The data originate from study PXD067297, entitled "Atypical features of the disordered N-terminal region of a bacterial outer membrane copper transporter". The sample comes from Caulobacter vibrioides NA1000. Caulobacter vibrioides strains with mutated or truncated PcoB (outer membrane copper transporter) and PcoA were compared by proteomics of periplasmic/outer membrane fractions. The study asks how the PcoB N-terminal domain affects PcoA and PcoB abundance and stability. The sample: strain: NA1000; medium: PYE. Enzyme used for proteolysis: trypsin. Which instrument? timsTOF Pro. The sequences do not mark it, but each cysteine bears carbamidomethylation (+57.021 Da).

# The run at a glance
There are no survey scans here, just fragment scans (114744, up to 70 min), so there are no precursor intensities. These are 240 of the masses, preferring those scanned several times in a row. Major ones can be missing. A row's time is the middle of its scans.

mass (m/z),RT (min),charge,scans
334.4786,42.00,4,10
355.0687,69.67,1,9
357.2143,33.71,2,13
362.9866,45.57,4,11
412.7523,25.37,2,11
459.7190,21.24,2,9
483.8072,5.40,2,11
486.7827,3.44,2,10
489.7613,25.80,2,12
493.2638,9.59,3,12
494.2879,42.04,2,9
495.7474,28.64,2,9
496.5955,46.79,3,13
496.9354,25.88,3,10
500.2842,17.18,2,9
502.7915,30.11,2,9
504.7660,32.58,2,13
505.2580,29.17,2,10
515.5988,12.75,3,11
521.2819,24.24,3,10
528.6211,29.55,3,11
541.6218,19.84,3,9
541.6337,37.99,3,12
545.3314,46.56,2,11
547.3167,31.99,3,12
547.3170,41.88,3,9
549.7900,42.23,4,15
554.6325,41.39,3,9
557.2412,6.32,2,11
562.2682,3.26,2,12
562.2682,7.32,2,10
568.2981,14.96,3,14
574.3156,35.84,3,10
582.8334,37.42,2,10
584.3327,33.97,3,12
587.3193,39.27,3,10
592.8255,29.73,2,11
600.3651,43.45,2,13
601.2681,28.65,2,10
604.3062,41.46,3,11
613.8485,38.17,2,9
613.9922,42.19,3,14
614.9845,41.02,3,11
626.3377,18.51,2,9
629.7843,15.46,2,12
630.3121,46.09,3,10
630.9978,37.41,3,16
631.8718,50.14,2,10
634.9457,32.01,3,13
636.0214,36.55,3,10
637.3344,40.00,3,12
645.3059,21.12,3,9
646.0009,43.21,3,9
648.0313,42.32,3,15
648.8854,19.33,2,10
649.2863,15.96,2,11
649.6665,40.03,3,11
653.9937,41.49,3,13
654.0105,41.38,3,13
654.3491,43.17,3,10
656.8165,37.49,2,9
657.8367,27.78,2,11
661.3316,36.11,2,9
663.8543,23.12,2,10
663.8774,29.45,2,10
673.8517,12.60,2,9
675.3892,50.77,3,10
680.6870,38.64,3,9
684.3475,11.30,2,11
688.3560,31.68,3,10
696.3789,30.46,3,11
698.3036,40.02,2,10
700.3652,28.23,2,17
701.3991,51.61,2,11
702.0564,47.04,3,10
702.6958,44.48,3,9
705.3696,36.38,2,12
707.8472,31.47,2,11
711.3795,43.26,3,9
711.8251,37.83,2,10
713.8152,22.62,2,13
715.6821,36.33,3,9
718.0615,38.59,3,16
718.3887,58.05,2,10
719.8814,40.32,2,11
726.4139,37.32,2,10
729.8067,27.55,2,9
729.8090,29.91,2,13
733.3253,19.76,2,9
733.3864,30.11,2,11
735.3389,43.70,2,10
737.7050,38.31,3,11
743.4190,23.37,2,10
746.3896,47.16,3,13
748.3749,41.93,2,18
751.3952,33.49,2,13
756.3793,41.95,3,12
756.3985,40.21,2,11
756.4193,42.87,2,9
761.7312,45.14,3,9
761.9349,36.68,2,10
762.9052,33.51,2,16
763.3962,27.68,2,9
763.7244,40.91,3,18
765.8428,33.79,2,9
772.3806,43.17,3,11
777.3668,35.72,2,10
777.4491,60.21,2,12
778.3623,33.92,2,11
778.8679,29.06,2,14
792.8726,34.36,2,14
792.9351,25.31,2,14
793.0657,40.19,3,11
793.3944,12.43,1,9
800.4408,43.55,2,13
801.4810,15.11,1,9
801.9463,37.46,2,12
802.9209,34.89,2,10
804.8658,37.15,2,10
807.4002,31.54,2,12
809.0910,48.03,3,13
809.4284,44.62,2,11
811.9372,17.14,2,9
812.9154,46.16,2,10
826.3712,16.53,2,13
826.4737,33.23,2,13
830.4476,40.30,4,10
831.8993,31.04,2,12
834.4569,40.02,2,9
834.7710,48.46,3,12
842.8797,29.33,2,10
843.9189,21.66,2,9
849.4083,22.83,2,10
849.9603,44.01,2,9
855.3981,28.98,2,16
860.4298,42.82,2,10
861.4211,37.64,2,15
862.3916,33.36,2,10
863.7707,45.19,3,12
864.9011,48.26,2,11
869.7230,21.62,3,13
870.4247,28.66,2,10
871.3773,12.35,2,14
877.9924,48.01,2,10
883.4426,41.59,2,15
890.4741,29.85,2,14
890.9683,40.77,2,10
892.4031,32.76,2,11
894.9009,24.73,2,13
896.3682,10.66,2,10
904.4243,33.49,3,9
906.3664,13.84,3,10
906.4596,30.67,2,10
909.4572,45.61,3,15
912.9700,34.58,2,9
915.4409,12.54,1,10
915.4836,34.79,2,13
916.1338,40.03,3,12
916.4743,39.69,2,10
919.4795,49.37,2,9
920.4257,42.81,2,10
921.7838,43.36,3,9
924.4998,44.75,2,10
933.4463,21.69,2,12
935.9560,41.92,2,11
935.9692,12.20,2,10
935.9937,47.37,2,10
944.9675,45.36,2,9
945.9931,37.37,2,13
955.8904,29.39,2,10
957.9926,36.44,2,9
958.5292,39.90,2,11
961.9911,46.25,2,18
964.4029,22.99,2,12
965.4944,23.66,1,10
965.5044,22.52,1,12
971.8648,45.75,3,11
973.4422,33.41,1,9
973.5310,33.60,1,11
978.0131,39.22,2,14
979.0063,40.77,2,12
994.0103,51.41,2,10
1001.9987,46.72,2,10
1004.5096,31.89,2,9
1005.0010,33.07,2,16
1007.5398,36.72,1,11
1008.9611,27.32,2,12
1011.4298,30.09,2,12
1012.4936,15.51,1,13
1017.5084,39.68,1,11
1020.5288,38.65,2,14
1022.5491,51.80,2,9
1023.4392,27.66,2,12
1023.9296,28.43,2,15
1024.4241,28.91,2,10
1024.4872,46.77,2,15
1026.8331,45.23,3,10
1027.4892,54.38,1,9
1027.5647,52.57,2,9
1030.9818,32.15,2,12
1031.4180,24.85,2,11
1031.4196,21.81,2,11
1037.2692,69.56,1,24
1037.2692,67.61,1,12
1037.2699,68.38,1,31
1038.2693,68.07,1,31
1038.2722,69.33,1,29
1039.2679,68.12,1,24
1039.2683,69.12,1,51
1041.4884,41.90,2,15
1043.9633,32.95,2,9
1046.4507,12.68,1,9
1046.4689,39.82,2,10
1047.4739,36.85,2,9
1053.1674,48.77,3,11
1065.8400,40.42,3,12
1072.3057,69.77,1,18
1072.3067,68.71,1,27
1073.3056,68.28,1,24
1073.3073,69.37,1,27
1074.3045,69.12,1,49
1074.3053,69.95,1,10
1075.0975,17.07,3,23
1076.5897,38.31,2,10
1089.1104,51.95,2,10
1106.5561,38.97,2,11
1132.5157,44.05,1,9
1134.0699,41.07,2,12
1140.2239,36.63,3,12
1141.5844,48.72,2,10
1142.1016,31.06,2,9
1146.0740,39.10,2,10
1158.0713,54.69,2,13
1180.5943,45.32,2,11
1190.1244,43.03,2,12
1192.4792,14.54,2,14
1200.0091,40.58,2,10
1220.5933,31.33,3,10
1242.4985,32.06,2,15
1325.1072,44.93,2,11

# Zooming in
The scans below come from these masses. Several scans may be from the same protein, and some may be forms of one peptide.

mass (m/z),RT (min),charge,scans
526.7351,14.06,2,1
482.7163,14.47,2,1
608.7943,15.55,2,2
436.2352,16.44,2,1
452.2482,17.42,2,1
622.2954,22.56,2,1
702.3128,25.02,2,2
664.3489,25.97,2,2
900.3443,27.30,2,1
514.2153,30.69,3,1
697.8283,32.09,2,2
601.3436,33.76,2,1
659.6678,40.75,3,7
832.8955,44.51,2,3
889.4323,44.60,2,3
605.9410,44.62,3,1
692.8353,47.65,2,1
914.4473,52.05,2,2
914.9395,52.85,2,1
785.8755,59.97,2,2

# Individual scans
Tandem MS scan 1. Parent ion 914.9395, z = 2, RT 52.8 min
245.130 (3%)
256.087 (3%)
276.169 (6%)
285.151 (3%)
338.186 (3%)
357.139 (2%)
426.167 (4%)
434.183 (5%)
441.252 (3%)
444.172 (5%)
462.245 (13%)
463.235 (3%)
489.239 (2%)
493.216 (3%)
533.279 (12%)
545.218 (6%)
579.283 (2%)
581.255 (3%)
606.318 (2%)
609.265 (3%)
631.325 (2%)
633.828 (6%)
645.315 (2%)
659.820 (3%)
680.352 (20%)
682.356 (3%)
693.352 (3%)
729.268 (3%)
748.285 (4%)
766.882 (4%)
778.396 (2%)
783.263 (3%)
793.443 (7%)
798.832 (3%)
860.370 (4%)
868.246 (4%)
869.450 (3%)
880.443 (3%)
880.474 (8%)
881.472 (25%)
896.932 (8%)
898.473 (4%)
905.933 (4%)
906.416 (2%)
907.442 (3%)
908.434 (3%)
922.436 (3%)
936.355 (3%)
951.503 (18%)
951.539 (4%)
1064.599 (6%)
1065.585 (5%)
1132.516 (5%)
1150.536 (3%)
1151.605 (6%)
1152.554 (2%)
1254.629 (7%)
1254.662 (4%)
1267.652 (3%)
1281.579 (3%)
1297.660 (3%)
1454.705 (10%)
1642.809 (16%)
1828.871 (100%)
Candidates:
1. GESTSTN[Deamidated]SIASIFAWTR, probability 99%
From: Isocitrate dehydrogenase [NADP] (CCNA_02607, A0A0H3C9I5)
Fragment annotation: 276.169 is y2, 462.245 is y3, 533.279 is y4, 680.352 is y5, 793.443 is y6, 880.474 is y7, 951.503 is y8, 1064.599 is y9, 1151.605 is y10, 633.828 is y11(2+), 1454.705 is y13, 778.396 is y14(2+), 1642.809 is y15, 357.139 is b4-18, 444.172 is b5-18, 545.218 is b6-18, 860.370 is b9-18, 1132.516 is b12-17, 905.933 is prec-18(2+), 906.416 is prec-17(2+), 1828.871 is prec

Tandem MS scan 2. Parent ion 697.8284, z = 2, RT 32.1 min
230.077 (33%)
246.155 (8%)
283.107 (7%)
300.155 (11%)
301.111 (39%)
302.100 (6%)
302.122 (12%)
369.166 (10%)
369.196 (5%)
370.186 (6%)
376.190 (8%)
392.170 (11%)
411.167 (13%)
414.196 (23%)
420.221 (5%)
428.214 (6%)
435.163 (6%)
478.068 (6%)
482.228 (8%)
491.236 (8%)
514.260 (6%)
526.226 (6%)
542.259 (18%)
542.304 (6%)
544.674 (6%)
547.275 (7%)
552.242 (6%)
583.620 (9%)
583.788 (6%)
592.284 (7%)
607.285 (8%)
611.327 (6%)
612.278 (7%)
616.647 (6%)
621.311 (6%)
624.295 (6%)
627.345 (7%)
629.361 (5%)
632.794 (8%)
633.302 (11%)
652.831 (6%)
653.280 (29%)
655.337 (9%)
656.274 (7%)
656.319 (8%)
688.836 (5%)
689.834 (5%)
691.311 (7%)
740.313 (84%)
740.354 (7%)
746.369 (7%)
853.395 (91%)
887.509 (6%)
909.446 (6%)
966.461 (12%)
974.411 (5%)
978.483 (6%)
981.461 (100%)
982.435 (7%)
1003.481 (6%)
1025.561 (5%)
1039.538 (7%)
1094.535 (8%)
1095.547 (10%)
Candidates:
1. NDAIQISNFGCR, probability 99%
From: TonB-dependent receptor (CCNA_02895, A0A0H3CBQ7)
Fragment annotation: 392.170 is y3, 653.280 is y5, 740.313 is y6, 853.395 is y7, 981.461 is y8, 491.236 is y8(2+), 1094.535 is y9, 230.077 is b2, 301.111 is b3, 414.196 is b4, 542.259 is b5, 655.337 is b6, 1003.481 is b9, 482.228 is y8-18(2+), 283.107 is b3-18, 514.260 is a5, 627.345 is a6, 300.155 is int(DAI), 428.214 is int(DAIQ), 1095.547 is y9 13C

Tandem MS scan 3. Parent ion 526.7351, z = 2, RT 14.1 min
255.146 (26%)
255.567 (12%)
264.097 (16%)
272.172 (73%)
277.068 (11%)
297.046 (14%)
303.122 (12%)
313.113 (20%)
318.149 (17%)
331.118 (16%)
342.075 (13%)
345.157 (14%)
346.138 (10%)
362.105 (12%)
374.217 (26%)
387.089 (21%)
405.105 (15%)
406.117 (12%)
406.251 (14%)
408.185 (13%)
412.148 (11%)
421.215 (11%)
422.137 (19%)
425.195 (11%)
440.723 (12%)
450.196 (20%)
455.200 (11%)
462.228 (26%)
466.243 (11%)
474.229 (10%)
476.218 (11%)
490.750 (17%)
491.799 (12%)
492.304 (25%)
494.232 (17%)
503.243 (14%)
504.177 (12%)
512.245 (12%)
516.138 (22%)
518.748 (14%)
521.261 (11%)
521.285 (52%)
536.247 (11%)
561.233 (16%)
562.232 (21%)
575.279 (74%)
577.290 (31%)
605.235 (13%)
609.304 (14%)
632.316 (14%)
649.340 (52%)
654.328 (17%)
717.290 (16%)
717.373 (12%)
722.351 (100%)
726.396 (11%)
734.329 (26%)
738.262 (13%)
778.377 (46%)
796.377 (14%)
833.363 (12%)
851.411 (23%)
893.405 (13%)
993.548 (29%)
Candidates:
1. SDQFTSDPR, probability 99%
From: TonB-dependent receptor (CCNA_02895, A0A0H3CBQ7)
Fragment annotation: 272.172 is y2, 474.229 is y4, 575.279 is y5, 722.351 is y6, 255.146 is y2-17, 833.363 is y7-17, 313.113 is b3-18, 561.233 is b5-18
Apparently also in the isolation window: CDEQFGAAR (2+), giving 374.217 is y4, 405.105 is b3, 521.285 is y5, 649.340 is y6, 893.405 is y8

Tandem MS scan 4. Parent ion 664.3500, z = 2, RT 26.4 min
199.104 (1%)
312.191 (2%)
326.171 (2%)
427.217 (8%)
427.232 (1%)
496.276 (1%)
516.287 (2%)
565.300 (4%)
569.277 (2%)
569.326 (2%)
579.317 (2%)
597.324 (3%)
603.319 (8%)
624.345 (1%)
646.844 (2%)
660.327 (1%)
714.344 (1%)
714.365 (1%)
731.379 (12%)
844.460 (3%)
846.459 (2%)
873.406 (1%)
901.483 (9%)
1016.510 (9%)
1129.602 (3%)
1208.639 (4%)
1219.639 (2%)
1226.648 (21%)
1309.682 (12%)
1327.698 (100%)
Candidates:
1. TPIDGLQSNNIR, probability 99%
From: TonB-dependent receptor (CCNA_02895, A0A0H3CBQ7)
Fragment annotation: 516.287 is y4, 603.319 is y5, 731.379 is y6, 844.460 is y7, 901.483 is y8, 1016.510 is y9, 1129.602 is y10, 565.300 is y10(2+), 1226.648 is y11, 312.191 is b3, 427.217 is b4, 597.324 is b6, 1208.639 is y11-18, 579.317 is b6-18, 569.326 is a6, 1327.698 is prec, 326.171 is int(PID), 496.276 is int(PIDGL)

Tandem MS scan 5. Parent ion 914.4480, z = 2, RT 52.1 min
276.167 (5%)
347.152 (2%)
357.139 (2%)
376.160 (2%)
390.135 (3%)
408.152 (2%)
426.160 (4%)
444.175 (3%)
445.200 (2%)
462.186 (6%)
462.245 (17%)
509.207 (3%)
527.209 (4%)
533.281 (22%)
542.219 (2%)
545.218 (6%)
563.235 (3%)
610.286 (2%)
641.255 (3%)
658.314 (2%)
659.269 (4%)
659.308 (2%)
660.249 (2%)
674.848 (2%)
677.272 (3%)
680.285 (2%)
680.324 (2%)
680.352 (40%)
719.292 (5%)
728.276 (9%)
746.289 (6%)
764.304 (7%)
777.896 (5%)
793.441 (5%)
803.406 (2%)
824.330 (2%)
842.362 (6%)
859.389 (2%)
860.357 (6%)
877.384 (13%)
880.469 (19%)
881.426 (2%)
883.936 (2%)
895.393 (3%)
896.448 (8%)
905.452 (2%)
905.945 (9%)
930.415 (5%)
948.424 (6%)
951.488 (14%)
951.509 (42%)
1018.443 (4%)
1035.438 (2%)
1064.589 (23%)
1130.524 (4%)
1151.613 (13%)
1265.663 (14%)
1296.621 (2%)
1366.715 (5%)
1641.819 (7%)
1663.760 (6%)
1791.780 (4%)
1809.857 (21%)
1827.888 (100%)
Relative to scan 1, the neutral mass is about 0.98 Da lighter. Shared peaks include scan 1's y3, y4, y5, y6, y7, y8, y9 and y10. Shifted by that mass, divided by the ion's charge: scan 1's y14(2+) to 777.896, y15 to 1641.819.
Candidates:
1. GESTSTNSIASIFAWTR, probability 99%
From: Isocitrate dehydrogenase [NADP] (CCNA_02607, A0A0H3C9I5)
Fragment annotation: 276.167 is y2, 462.245 is y3, 533.281 is y4, 680.352 is y5, 793.441 is y6, 880.469 is y7, 951.509 is y8, 1064.589 is y9, 1151.613 is y10, 1265.663 is y11, 1366.715 is y12, 777.896 is y14(2+), 1641.819 is y15, 462.186 is b5, 563.235 is b6, 677.272 is b7, 764.304 is b8, 877.384 is b9, 948.424 is b10, 674.848 is y12-18(2+), 357.139 is b4-18, 444.175 is b5-18, 545.218 is b6-18, 659.269 is b7-18, 660.249 is b7-17, 746.289 is b8-18, 859.389 is b9-18, 860.357 is b9-17, 930.415 is b10-18, 1018.443 is b11-17, 1130.524 is b12-18, 905.452 is prec-18(2+), 905.945 is prec-17(2+), 1827.888 is prec

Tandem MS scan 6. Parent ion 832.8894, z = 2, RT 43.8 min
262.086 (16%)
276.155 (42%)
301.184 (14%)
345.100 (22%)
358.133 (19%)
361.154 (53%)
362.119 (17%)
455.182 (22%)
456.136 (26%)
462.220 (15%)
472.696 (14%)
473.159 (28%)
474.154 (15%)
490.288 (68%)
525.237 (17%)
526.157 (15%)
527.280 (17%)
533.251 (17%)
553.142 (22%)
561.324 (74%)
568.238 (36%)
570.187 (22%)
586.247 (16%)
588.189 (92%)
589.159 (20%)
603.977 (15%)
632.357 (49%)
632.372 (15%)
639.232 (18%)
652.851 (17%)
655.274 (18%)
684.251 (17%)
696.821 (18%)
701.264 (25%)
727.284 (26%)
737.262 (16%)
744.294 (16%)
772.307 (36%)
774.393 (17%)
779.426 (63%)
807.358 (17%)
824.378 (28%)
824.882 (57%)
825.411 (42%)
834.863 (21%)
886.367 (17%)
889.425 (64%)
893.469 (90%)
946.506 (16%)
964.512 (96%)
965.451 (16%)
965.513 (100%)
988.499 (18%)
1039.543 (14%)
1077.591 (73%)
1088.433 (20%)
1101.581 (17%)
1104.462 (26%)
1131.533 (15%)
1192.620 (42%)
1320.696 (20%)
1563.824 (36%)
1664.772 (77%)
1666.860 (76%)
Candidates:
1. DDNQDLANFAATLEK, probability 99%
From: Isocitrate dehydrogenase [NADP] (CCNA_02607, A0A0H3C9I5)
Fragment annotation: 276.155 is y2, 490.288 is y4, 561.324 is y5, 632.357 is y6, 779.426 is y7, 893.469 is y8, 964.512 is y9, 1077.591 is y10, 1192.620 is y11, 1320.696 is y12, 345.100 is b3, 473.159 is b4, 588.189 is b5, 701.264 is b6, 772.307 is b7, 886.367 is b8, 1104.462 is b10, 946.506 is y9-18, 456.136 is b4-17, 570.187 is b5-18, 684.251 is b6-17, 824.378 is prec-17(2+), 1664.772 is prec, 358.133 is int(DNQ), 965.513 is y9 13C

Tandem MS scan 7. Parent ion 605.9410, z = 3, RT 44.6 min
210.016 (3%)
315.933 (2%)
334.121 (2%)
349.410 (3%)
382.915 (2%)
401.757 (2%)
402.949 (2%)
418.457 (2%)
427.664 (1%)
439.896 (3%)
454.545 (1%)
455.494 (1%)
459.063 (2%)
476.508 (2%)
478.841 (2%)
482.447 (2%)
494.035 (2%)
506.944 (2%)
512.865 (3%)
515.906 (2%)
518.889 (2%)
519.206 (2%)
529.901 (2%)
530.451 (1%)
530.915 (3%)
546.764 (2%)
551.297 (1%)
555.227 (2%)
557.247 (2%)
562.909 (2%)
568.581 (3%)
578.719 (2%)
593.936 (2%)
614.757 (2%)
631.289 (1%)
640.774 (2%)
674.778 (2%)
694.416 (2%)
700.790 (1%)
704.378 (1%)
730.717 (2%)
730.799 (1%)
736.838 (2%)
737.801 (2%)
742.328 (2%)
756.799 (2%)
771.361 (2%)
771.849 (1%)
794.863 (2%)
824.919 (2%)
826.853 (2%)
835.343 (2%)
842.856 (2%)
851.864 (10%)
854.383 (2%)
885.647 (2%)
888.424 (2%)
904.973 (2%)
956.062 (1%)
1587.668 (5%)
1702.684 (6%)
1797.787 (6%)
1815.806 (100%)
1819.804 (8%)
Candidates:
1. LDDNQDLANFAATLEK + a calcium ion in place of two protons (+37.947 Da) (site open), probability 40%
From: Isocitrate dehydrogenase [NADP] (CCNA_02607, A0A0H3C9I5), if the peptide is right
Fragment annotation: 736.838 is y13(2+), 1587.668 is y14, 529.901 is y14(3+), 851.864 is y15(2+), 842.856 is y15-18(2+), 1815.806 is prec

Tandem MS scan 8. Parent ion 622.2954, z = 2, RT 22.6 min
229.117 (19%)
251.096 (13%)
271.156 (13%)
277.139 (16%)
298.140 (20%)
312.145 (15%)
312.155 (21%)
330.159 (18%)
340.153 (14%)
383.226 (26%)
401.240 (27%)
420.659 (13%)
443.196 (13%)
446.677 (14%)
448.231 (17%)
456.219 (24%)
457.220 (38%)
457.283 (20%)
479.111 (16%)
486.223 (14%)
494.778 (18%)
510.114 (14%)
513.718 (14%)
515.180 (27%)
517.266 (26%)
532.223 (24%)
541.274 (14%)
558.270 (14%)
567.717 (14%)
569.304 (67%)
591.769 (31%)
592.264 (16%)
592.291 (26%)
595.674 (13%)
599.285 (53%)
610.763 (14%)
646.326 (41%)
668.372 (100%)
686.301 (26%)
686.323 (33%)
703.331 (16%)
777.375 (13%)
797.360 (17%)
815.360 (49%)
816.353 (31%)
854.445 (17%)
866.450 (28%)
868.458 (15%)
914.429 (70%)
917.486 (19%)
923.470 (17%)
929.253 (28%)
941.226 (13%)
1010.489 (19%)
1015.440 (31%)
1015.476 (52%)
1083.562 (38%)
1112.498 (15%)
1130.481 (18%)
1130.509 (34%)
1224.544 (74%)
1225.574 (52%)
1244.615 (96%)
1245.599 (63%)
Candidates:
1. IDTVESGYMTK, probability 99%
From: Isocitrate dehydrogenase [NADP] (CCNA_02607, A0A0H3C9I5)
Fragment annotation: 599.285 is y5, 686.323 is y6, 815.360 is y7, 914.429 is y8, 1015.476 is y9, 1130.509 is y10, 229.117 is b2, 558.270 is b5, 797.360 is y7-18, 1112.498 is y10-18, 312.155 is b3-18

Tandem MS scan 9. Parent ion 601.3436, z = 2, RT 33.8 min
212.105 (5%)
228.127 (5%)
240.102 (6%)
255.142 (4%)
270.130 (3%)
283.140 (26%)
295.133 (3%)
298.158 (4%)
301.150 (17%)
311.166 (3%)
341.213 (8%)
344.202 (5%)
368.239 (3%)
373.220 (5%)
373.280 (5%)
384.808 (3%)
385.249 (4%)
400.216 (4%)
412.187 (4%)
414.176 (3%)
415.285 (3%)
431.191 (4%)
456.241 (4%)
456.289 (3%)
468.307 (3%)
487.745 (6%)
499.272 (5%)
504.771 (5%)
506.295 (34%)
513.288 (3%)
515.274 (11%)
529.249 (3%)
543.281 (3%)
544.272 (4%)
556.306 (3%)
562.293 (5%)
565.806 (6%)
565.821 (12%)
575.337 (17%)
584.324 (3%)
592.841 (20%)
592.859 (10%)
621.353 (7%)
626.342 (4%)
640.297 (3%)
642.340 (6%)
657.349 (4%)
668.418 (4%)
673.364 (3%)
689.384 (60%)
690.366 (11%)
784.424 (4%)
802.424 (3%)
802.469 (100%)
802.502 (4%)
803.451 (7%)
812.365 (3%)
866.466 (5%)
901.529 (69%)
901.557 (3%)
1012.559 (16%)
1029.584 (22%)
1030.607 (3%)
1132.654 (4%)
Candidates:
1. ATQVLNSDLLK, probability 99%
From: TonB-dependent receptor (CCNA_02895, A0A0H3CBQ7)
Fragment annotation: 373.280 is y3, 575.337 is y5, 689.384 is y6, 802.469 is y7, 901.529 is y8, 1029.584 is y9, 565.821 is y10(2+), 301.150 is b3, 400.216 is b4, 1012.559 is y9-17, 506.295 is y9-18(2+), 283.140 is b3-18, 812.365 is b8-17

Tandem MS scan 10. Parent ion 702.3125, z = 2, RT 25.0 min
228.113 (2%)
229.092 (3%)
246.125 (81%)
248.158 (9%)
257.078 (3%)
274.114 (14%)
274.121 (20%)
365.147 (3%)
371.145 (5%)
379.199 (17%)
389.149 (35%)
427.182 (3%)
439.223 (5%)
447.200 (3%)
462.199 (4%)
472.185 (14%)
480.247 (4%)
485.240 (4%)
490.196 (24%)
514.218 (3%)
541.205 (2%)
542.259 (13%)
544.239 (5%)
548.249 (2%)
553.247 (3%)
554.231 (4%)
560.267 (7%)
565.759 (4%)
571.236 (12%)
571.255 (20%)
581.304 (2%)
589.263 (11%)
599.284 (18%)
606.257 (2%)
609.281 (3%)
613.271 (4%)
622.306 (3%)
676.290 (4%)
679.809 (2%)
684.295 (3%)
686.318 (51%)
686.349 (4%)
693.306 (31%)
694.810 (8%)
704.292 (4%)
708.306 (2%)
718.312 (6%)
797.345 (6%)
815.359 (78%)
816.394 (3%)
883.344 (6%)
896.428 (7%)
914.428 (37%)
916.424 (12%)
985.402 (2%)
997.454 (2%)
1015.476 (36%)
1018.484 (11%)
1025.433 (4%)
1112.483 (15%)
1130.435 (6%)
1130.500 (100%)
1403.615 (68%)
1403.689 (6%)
Relative to scan 8, this peptide measures about 160.03 Da heavier. The peaks in common include scan 8's y5, y6, y7, y8, y9 and y10. Shifted by that mass: that scan's b2 to 389.149 (b3 here), b5 to 718.312 (b6 here).
Candidates:
1. CIDTVESGYMTK, probability 99%
From: Isocitrate dehydrogenase [NADP] (CCNA_02607, A0A0H3C9I5)
Fragment annotation: 248.158 is y2, 379.199 is y3, 542.259 is y4, 599.284 is y5, 686.318 is y6, 815.359 is y7, 914.428 is y8, 1015.476 is y9, 1130.500 is y10, 565.759 is y10(2+), 622.306 is y11(2+), 274.121 is b2, 389.149 is b3, 490.196 is b4, 589.263 is b5, 718.312 is b6, 1025.433 is b9, 797.345 is y7-18, 896.428 is y8-18, 997.454 is y9-18, 1112.483 is y10-18, 371.145 is b3-18, 472.185 is b4-18, 571.255 is b5-18, 246.125 is a2, 462.199 is a4, 693.306 is prec-18(2+), 1403.615 is prec

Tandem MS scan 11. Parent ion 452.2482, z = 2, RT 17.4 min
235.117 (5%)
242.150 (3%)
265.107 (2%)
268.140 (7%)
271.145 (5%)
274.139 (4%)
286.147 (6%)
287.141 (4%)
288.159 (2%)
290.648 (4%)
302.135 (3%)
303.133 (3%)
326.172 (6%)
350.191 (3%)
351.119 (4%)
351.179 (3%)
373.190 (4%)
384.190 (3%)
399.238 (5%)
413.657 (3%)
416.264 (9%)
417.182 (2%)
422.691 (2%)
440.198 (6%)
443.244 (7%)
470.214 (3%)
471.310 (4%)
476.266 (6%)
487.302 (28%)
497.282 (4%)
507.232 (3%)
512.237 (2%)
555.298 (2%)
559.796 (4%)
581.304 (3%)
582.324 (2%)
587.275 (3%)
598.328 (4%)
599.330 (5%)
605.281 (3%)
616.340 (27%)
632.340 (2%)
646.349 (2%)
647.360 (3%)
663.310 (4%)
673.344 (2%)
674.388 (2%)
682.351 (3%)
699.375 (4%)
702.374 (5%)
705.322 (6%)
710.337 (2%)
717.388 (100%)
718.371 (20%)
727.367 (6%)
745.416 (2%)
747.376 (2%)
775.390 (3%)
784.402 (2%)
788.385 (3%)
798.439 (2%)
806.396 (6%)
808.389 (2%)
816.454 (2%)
Candidates:
1. SVTEALQR, probability 99%
From: TonB-dependent receptor (CCNA_02895, A0A0H3CBQ7)
Fragment annotation: 416.264 is y3, 487.302 is y4, 616.340 is y5, 717.388 is y6, 816.454 is y7, 288.159 is b3, 286.147 is y2-17, 399.238 is y3-17, 598.328 is y5-18, 699.375 is y6-18, 350.191 is y6-18(2+), 798.439 is y7-18, 443.244 is prec-18(2+), 242.150 is int(LQ), 302.135 is int(TEA)

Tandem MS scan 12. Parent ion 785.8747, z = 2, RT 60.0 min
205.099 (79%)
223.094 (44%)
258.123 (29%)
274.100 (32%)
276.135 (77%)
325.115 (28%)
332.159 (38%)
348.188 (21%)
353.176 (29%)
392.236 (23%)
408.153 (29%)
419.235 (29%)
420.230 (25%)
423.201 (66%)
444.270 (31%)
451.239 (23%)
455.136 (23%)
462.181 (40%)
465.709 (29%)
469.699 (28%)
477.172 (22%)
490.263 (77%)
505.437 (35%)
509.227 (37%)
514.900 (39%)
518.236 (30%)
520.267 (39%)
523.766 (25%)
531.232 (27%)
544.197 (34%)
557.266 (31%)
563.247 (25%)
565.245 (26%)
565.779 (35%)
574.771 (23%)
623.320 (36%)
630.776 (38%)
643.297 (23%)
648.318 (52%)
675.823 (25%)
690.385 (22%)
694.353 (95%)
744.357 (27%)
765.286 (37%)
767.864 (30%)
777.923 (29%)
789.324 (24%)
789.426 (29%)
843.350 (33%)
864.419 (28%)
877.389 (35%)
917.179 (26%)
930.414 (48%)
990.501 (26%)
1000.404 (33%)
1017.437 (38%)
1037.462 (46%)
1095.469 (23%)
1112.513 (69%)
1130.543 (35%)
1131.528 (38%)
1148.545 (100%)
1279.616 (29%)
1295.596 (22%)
Compared with scan 5, the neutral mass is about 257.15 Da lighter. Shared peaks include that scan's b5 and b9. Moved by the same mass: scan 5's y3 to 205.099 (y1 here), y4 to 276.135 (y2 here), y5 to 423.201 (y3 here), y7 to 623.320 (y5 here), y8 to 694.353 (y6 here).
Candidates:
1. GESTSTNSIASIFAW, probability 99%
From: Isocitrate dehydrogenase [NADP] (CCNA_02607, A0A0H3C9I5)
Fragment annotation: 205.099 is y1, 276.135 is y2, 423.201 is y3, 623.320 is y5, 694.353 is y6, 274.100 is b3, 462.181 is b5, 877.389 is b9, 1148.545 is b12, 1295.596 is b13, 258.123 is y2-18, 789.426 is y7-18, 990.501 is y9-18, 1279.616 is y12-18, 930.414 is b10-18, 1017.437 is b11-18, 1130.543 is b12-18, 1131.528 is b12-17, 348.188 is int(SIF)

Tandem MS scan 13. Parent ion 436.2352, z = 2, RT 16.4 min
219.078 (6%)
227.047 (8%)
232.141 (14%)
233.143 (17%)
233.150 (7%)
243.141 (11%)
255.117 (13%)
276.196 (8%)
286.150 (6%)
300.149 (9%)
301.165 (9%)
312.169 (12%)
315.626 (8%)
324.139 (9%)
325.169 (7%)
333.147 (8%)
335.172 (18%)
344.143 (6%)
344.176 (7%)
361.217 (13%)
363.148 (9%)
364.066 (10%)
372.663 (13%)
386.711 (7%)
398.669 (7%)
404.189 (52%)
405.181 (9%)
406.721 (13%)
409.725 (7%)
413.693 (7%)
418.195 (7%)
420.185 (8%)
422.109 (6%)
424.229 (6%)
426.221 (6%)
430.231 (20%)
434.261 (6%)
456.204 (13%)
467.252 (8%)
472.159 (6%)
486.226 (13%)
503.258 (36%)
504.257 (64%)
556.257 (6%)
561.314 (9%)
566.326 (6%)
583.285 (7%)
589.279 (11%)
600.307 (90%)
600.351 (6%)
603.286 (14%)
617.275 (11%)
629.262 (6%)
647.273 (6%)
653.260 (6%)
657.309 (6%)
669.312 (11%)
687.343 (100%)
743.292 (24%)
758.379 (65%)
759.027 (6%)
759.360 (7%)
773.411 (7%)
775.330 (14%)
Candidates:
1. IASPVGDGR, probability 99%
From: TonB-dependent receptor (CCNA_02895, A0A0H3CBQ7)
Fragment annotation: 232.141 is y2, 404.189 is y4, 503.258 is y5, 600.307 is y6, 687.343 is y7, 344.176 is y7(2+), 758.379 is y8, 486.226 is y5-17, 583.285 is y6-17, 335.172 is y7-18(2+)

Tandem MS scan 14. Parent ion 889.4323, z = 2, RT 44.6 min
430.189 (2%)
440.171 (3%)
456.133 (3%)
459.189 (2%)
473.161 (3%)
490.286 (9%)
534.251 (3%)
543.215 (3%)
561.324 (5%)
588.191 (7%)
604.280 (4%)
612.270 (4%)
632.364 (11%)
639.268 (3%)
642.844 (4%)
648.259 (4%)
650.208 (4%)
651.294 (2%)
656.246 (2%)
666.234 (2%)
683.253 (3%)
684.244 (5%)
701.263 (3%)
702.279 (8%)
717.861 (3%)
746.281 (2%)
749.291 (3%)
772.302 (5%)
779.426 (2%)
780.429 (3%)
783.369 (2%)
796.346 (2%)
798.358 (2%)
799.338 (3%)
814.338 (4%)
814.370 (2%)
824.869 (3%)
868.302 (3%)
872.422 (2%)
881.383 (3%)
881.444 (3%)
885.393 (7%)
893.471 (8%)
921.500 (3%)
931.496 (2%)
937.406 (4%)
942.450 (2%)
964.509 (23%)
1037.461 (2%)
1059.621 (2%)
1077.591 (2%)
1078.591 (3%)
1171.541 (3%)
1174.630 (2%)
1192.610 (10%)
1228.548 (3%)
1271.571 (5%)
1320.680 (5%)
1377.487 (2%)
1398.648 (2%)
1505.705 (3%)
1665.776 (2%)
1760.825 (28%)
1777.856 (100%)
Compared with scan 6, the neutral mass is about 113.09 Da heavier. Recurring here: that scan's y5, y6, y7, y8, y9, y10, y11 and y12. Shifted by that mass: scan 6's b5 to 701.263 (b6 here), b7 to 885.393 (b8 here).
Candidates:
1. LDDNQDLANFAATLEK, probability 99%
From: Isocitrate dehydrogenase [NADP] (CCNA_02607, A0A0H3C9I5)
Fragment annotation: 490.286 is y4, 561.324 is y5, 632.364 is y6, 779.426 is y7, 893.471 is y8, 964.509 is y9, 1077.591 is y10, 1192.610 is y11, 1320.680 is y12, 717.861 is y13(2+), 701.263 is b6, 885.393 is b8, 440.171 is b4-18, 683.253 is b6-18, 684.244 is b6-17, 796.346 is b7-18, 1777.856 is prec, 473.161 is int(DDNQ), 1078.591 is y10 13C

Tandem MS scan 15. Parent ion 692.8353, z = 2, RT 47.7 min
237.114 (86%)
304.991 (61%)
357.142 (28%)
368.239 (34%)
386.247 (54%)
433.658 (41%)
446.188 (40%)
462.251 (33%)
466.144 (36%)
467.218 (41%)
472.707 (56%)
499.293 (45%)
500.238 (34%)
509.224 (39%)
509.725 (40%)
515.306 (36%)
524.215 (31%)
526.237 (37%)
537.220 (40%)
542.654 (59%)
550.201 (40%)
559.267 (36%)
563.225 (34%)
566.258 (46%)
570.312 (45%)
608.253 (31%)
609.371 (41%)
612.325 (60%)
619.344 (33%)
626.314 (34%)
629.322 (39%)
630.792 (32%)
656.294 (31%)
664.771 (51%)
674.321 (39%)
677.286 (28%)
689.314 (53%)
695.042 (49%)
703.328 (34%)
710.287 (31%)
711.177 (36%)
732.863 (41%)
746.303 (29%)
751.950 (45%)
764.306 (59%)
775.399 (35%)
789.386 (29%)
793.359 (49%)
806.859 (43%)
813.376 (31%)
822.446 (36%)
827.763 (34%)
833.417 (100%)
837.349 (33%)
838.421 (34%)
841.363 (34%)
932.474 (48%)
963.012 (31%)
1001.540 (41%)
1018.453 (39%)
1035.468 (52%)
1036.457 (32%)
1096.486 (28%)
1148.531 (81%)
Against scan 5, this peptide measures about 443.23 Da lighter. The peaks in common include scan 5's b6, b7 and b8. Shifted by that mass: that scan's y11 to 822.446 (y8 here).
Candidates:
1. GESTSTNSIASIFA, probability 75%
From: Isocitrate dehydrogenase [NADP] (CCNA_02607, A0A0H3C9I5), if the peptide is right
Fragment annotation: 822.446 is y8, 563.225 is b6, 677.286 is b7, 764.306 is b8, 1035.468 is b11, 1148.531 is b12, 357.142 is b4-18, 746.303 is b8-18

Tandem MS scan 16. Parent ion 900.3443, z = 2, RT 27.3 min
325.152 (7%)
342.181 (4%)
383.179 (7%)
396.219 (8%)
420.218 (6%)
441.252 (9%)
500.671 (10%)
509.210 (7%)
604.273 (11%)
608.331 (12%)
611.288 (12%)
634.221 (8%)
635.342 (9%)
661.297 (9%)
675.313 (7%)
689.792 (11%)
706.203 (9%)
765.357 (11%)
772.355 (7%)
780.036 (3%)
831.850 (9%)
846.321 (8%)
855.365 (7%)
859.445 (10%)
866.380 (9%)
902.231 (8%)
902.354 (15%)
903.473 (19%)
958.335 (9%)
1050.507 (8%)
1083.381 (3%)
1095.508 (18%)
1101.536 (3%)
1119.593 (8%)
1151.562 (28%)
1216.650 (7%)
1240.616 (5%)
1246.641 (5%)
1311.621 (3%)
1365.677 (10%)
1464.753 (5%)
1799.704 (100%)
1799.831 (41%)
Candidates: unidentified

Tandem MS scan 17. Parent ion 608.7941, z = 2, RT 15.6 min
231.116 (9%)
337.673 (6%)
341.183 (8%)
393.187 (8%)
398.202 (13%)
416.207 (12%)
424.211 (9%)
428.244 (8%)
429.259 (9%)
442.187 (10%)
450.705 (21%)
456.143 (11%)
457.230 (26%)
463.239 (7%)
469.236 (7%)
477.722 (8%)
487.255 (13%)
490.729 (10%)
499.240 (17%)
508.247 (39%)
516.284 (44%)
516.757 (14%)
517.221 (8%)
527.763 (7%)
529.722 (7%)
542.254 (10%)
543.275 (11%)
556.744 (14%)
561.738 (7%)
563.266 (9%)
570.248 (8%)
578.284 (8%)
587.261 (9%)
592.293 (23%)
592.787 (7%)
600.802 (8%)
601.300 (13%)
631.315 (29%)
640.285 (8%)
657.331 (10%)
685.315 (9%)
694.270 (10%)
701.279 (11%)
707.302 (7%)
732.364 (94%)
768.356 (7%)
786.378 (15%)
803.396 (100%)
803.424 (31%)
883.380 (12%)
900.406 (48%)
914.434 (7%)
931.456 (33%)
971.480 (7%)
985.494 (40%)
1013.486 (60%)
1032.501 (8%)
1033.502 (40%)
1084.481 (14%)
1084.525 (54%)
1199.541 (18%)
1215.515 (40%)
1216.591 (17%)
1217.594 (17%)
Candidates:
1. AKLDDNQDLAN, probability 99%
From: Isocitrate dehydrogenase [NADP] (CCNA_02607, A0A0H3C9I5)
Fragment annotation: 428.244 is b4, 543.275 is b5, 657.331 is b6, 393.187 is b7(2+), 900.406 is b8, 450.705 is b8(2+), 1013.486 is b9, 1084.525 is b10, 542.254 is y5-18, 640.285 is b6-17, 768.356 is b7-17, 883.380 is b8-17, 442.187 is b8-17(2+), 985.494 is a9

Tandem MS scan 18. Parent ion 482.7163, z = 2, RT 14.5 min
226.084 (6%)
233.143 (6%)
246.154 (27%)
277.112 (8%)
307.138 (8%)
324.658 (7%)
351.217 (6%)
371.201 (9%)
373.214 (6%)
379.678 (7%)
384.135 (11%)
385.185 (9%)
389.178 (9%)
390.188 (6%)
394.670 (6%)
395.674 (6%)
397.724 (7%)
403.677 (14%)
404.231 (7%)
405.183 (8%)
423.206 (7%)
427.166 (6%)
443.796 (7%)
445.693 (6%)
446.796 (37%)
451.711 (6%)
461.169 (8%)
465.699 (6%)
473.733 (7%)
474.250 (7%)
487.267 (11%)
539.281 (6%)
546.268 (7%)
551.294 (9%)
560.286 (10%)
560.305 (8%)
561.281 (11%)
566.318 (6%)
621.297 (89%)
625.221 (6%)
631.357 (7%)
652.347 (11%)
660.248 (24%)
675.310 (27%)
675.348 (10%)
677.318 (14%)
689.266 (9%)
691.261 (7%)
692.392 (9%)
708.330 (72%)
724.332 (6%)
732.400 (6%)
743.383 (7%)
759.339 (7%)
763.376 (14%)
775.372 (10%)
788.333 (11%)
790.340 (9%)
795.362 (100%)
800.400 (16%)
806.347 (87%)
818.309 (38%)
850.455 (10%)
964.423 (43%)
Candidates:
1. SAMDHFEK, probability 90%
From: TonB-dependent receptor (CCNA_02895, A0A0H3CBQ7)
Fragment annotation: 560.286 is y4, 675.310 is y5, 806.347 is y6, 403.677 is y6(2+), 689.266 is b6, 818.309 is b7, 788.333 is y6-18, 394.670 is y6-18(2+), 384.135 is int(MDH)

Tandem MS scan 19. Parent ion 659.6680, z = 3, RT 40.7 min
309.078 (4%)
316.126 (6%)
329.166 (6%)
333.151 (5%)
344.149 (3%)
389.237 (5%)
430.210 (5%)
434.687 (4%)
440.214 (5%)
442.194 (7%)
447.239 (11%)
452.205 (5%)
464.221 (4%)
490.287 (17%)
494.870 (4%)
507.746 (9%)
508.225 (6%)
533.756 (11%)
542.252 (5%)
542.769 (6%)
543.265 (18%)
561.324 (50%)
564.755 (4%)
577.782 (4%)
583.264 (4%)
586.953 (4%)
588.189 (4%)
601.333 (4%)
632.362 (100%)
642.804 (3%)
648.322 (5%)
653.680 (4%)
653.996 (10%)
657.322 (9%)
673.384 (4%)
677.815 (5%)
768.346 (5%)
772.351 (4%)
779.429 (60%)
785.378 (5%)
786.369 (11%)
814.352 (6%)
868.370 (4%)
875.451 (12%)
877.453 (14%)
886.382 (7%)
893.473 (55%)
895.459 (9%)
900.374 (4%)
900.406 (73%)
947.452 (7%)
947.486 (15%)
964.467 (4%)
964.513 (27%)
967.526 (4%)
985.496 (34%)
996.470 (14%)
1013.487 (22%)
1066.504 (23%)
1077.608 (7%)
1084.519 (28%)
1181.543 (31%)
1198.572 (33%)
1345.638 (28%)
Against scan 14, the neutral mass is about 199.13 Da heavier. Recurring here: scan 14's y4, y5, y6, y7, y8 and y9. Moved by the same mass: scan 14's b6 to 900.406 (b8 here), b8 to 1084.519 (b10 here).
Candidates:
1. AKLDDNQDLANFAATLEK, probability 99%
From: Isocitrate dehydrogenase [NADP] (CCNA_02607, A0A0H3C9I5)
Fragment annotation: 389.237 is y3, 490.287 is y4, 561.324 is y5, 632.362 is y6, 779.429 is y7, 893.473 is y8, 447.239 is y8(2+), 964.513 is y9, 657.322 is b6, 329.166 is b6(2+), 785.378 is b7, 900.406 is b8, 1013.487 is b9, 1084.519 is b10, 542.769 is b10(2+), 1198.572 is b11, 1345.638 is b12, 947.486 is y9-17, 768.346 is b7-17, 442.194 is b8-17(2+), 996.470 is b9-17, 533.756 is b10-18(2+), 1181.543 is b11-17, 786.369 is b15-17(2+), 985.496 is a9, 653.996 is prec-17(3+)

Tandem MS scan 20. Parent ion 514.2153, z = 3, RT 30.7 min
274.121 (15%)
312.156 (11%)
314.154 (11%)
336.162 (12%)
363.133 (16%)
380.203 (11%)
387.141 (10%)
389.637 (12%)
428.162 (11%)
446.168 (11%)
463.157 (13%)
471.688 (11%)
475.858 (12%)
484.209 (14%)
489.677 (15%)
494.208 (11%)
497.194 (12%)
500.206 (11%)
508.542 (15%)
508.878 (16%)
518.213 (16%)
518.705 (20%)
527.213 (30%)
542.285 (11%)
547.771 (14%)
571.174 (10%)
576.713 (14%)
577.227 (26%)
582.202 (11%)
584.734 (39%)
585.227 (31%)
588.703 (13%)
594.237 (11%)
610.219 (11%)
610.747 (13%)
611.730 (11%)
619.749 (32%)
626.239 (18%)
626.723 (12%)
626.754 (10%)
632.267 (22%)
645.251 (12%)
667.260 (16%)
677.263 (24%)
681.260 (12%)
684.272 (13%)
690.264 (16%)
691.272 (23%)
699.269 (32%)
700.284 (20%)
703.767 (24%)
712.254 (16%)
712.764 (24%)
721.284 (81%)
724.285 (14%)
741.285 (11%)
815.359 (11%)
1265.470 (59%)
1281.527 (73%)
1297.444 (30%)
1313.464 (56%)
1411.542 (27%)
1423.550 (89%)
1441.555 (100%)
Candidates: no peptide assigned

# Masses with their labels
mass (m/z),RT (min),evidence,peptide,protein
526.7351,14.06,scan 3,SDQFTSDPR,TonB-dependent receptor (A0A0H3CBQ7)
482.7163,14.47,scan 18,SAMDHFEK,TonB-dependent receptor (A0A0H3CBQ7)
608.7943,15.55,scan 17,AKLDDNQDLAN,Isocitrate dehydrogenase [NADP] (A0A0H3C9I5)
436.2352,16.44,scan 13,IASPVGDGR,TonB-dependent receptor (A0A0H3CBQ7)
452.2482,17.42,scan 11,SVTEALQR,TonB-dependent receptor (A0A0H3CBQ7)
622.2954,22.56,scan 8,IDTVESGYMTK,Isocitrate dehydrogenase [NADP] (A0A0H3C9I5)
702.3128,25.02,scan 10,CIDTVESGYMTK,Isocitrate dehydrogenase [NADP] (A0A0H3C9I5)
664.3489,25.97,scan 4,TPIDGLQSNNIR,TonB-dependent receptor (A0A0H3CBQ7)
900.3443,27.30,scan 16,unlabelled,-
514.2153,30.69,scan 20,unlabelled,-
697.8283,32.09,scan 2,NDAIQISNFGCR,TonB-dependent receptor (A0A0H3CBQ7)
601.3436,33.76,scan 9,ATQVLNSDLLK,TonB-dependent receptor (A0A0H3CBQ7)
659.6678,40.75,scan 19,AKLDDNQDLANFAATLEK,Isocitrate dehydrogenase [NADP] (A0A0H3C9I5)
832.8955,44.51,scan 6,DDNQDLANFAATLEK,Isocitrate dehydrogenase [NADP] (A0A0H3C9I5)
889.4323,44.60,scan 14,LDDNQDLANFAATLEK,Isocitrate dehydrogenase [NADP] (A0A0H3C9I5)
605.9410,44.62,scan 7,"LDDNQDLANFAATLEK and a calcium ion in place of two protons (+37.947 Da), position not fixed by the fragments (only a guess)","Isocitrate dehydrogenase [NADP] (A0A0H3C9I5), if the peptide is right"
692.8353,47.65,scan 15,GESTSTNSIASIFA (uncertain),"Isocitrate dehydrogenase [NADP] (A0A0H3C9I5), if the peptide is right"
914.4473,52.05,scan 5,GESTSTNSIASIFAWTR,Isocitrate dehydrogenase [NADP] (A0A0H3C9I5)
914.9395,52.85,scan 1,GESTSTN[Deamidated]SIASIFAWTR,Isocitrate dehydrogenase [NADP] (A0A0H3C9I5)
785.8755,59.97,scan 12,GESTSTNSIASIFAW,Isocitrate dehydrogenase [NADP] (A0A0H3C9I5)

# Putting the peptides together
- Scans 1, 5, 6, 8, 10, 12, 14, 17 and 19: 8 peptides of Isocitrate dehydrogenase [NADP] (CCNA_02607, A0A0H3C9I5). These scans cover residues 320-336, 342-359 and 361-372 of its 403 residues. Scans 7 and 15 may belong here too.
- Scans 2, 3, 4, 9, 11, 13 and 18: 7 peptides of TonB-dependent receptor (CCNA_02895, A0A0H3CBQ7). These scans cover residues 91-98, 245-256, 368-388, 494-501, 594-602 and 1043-1053 of its 1073 residues.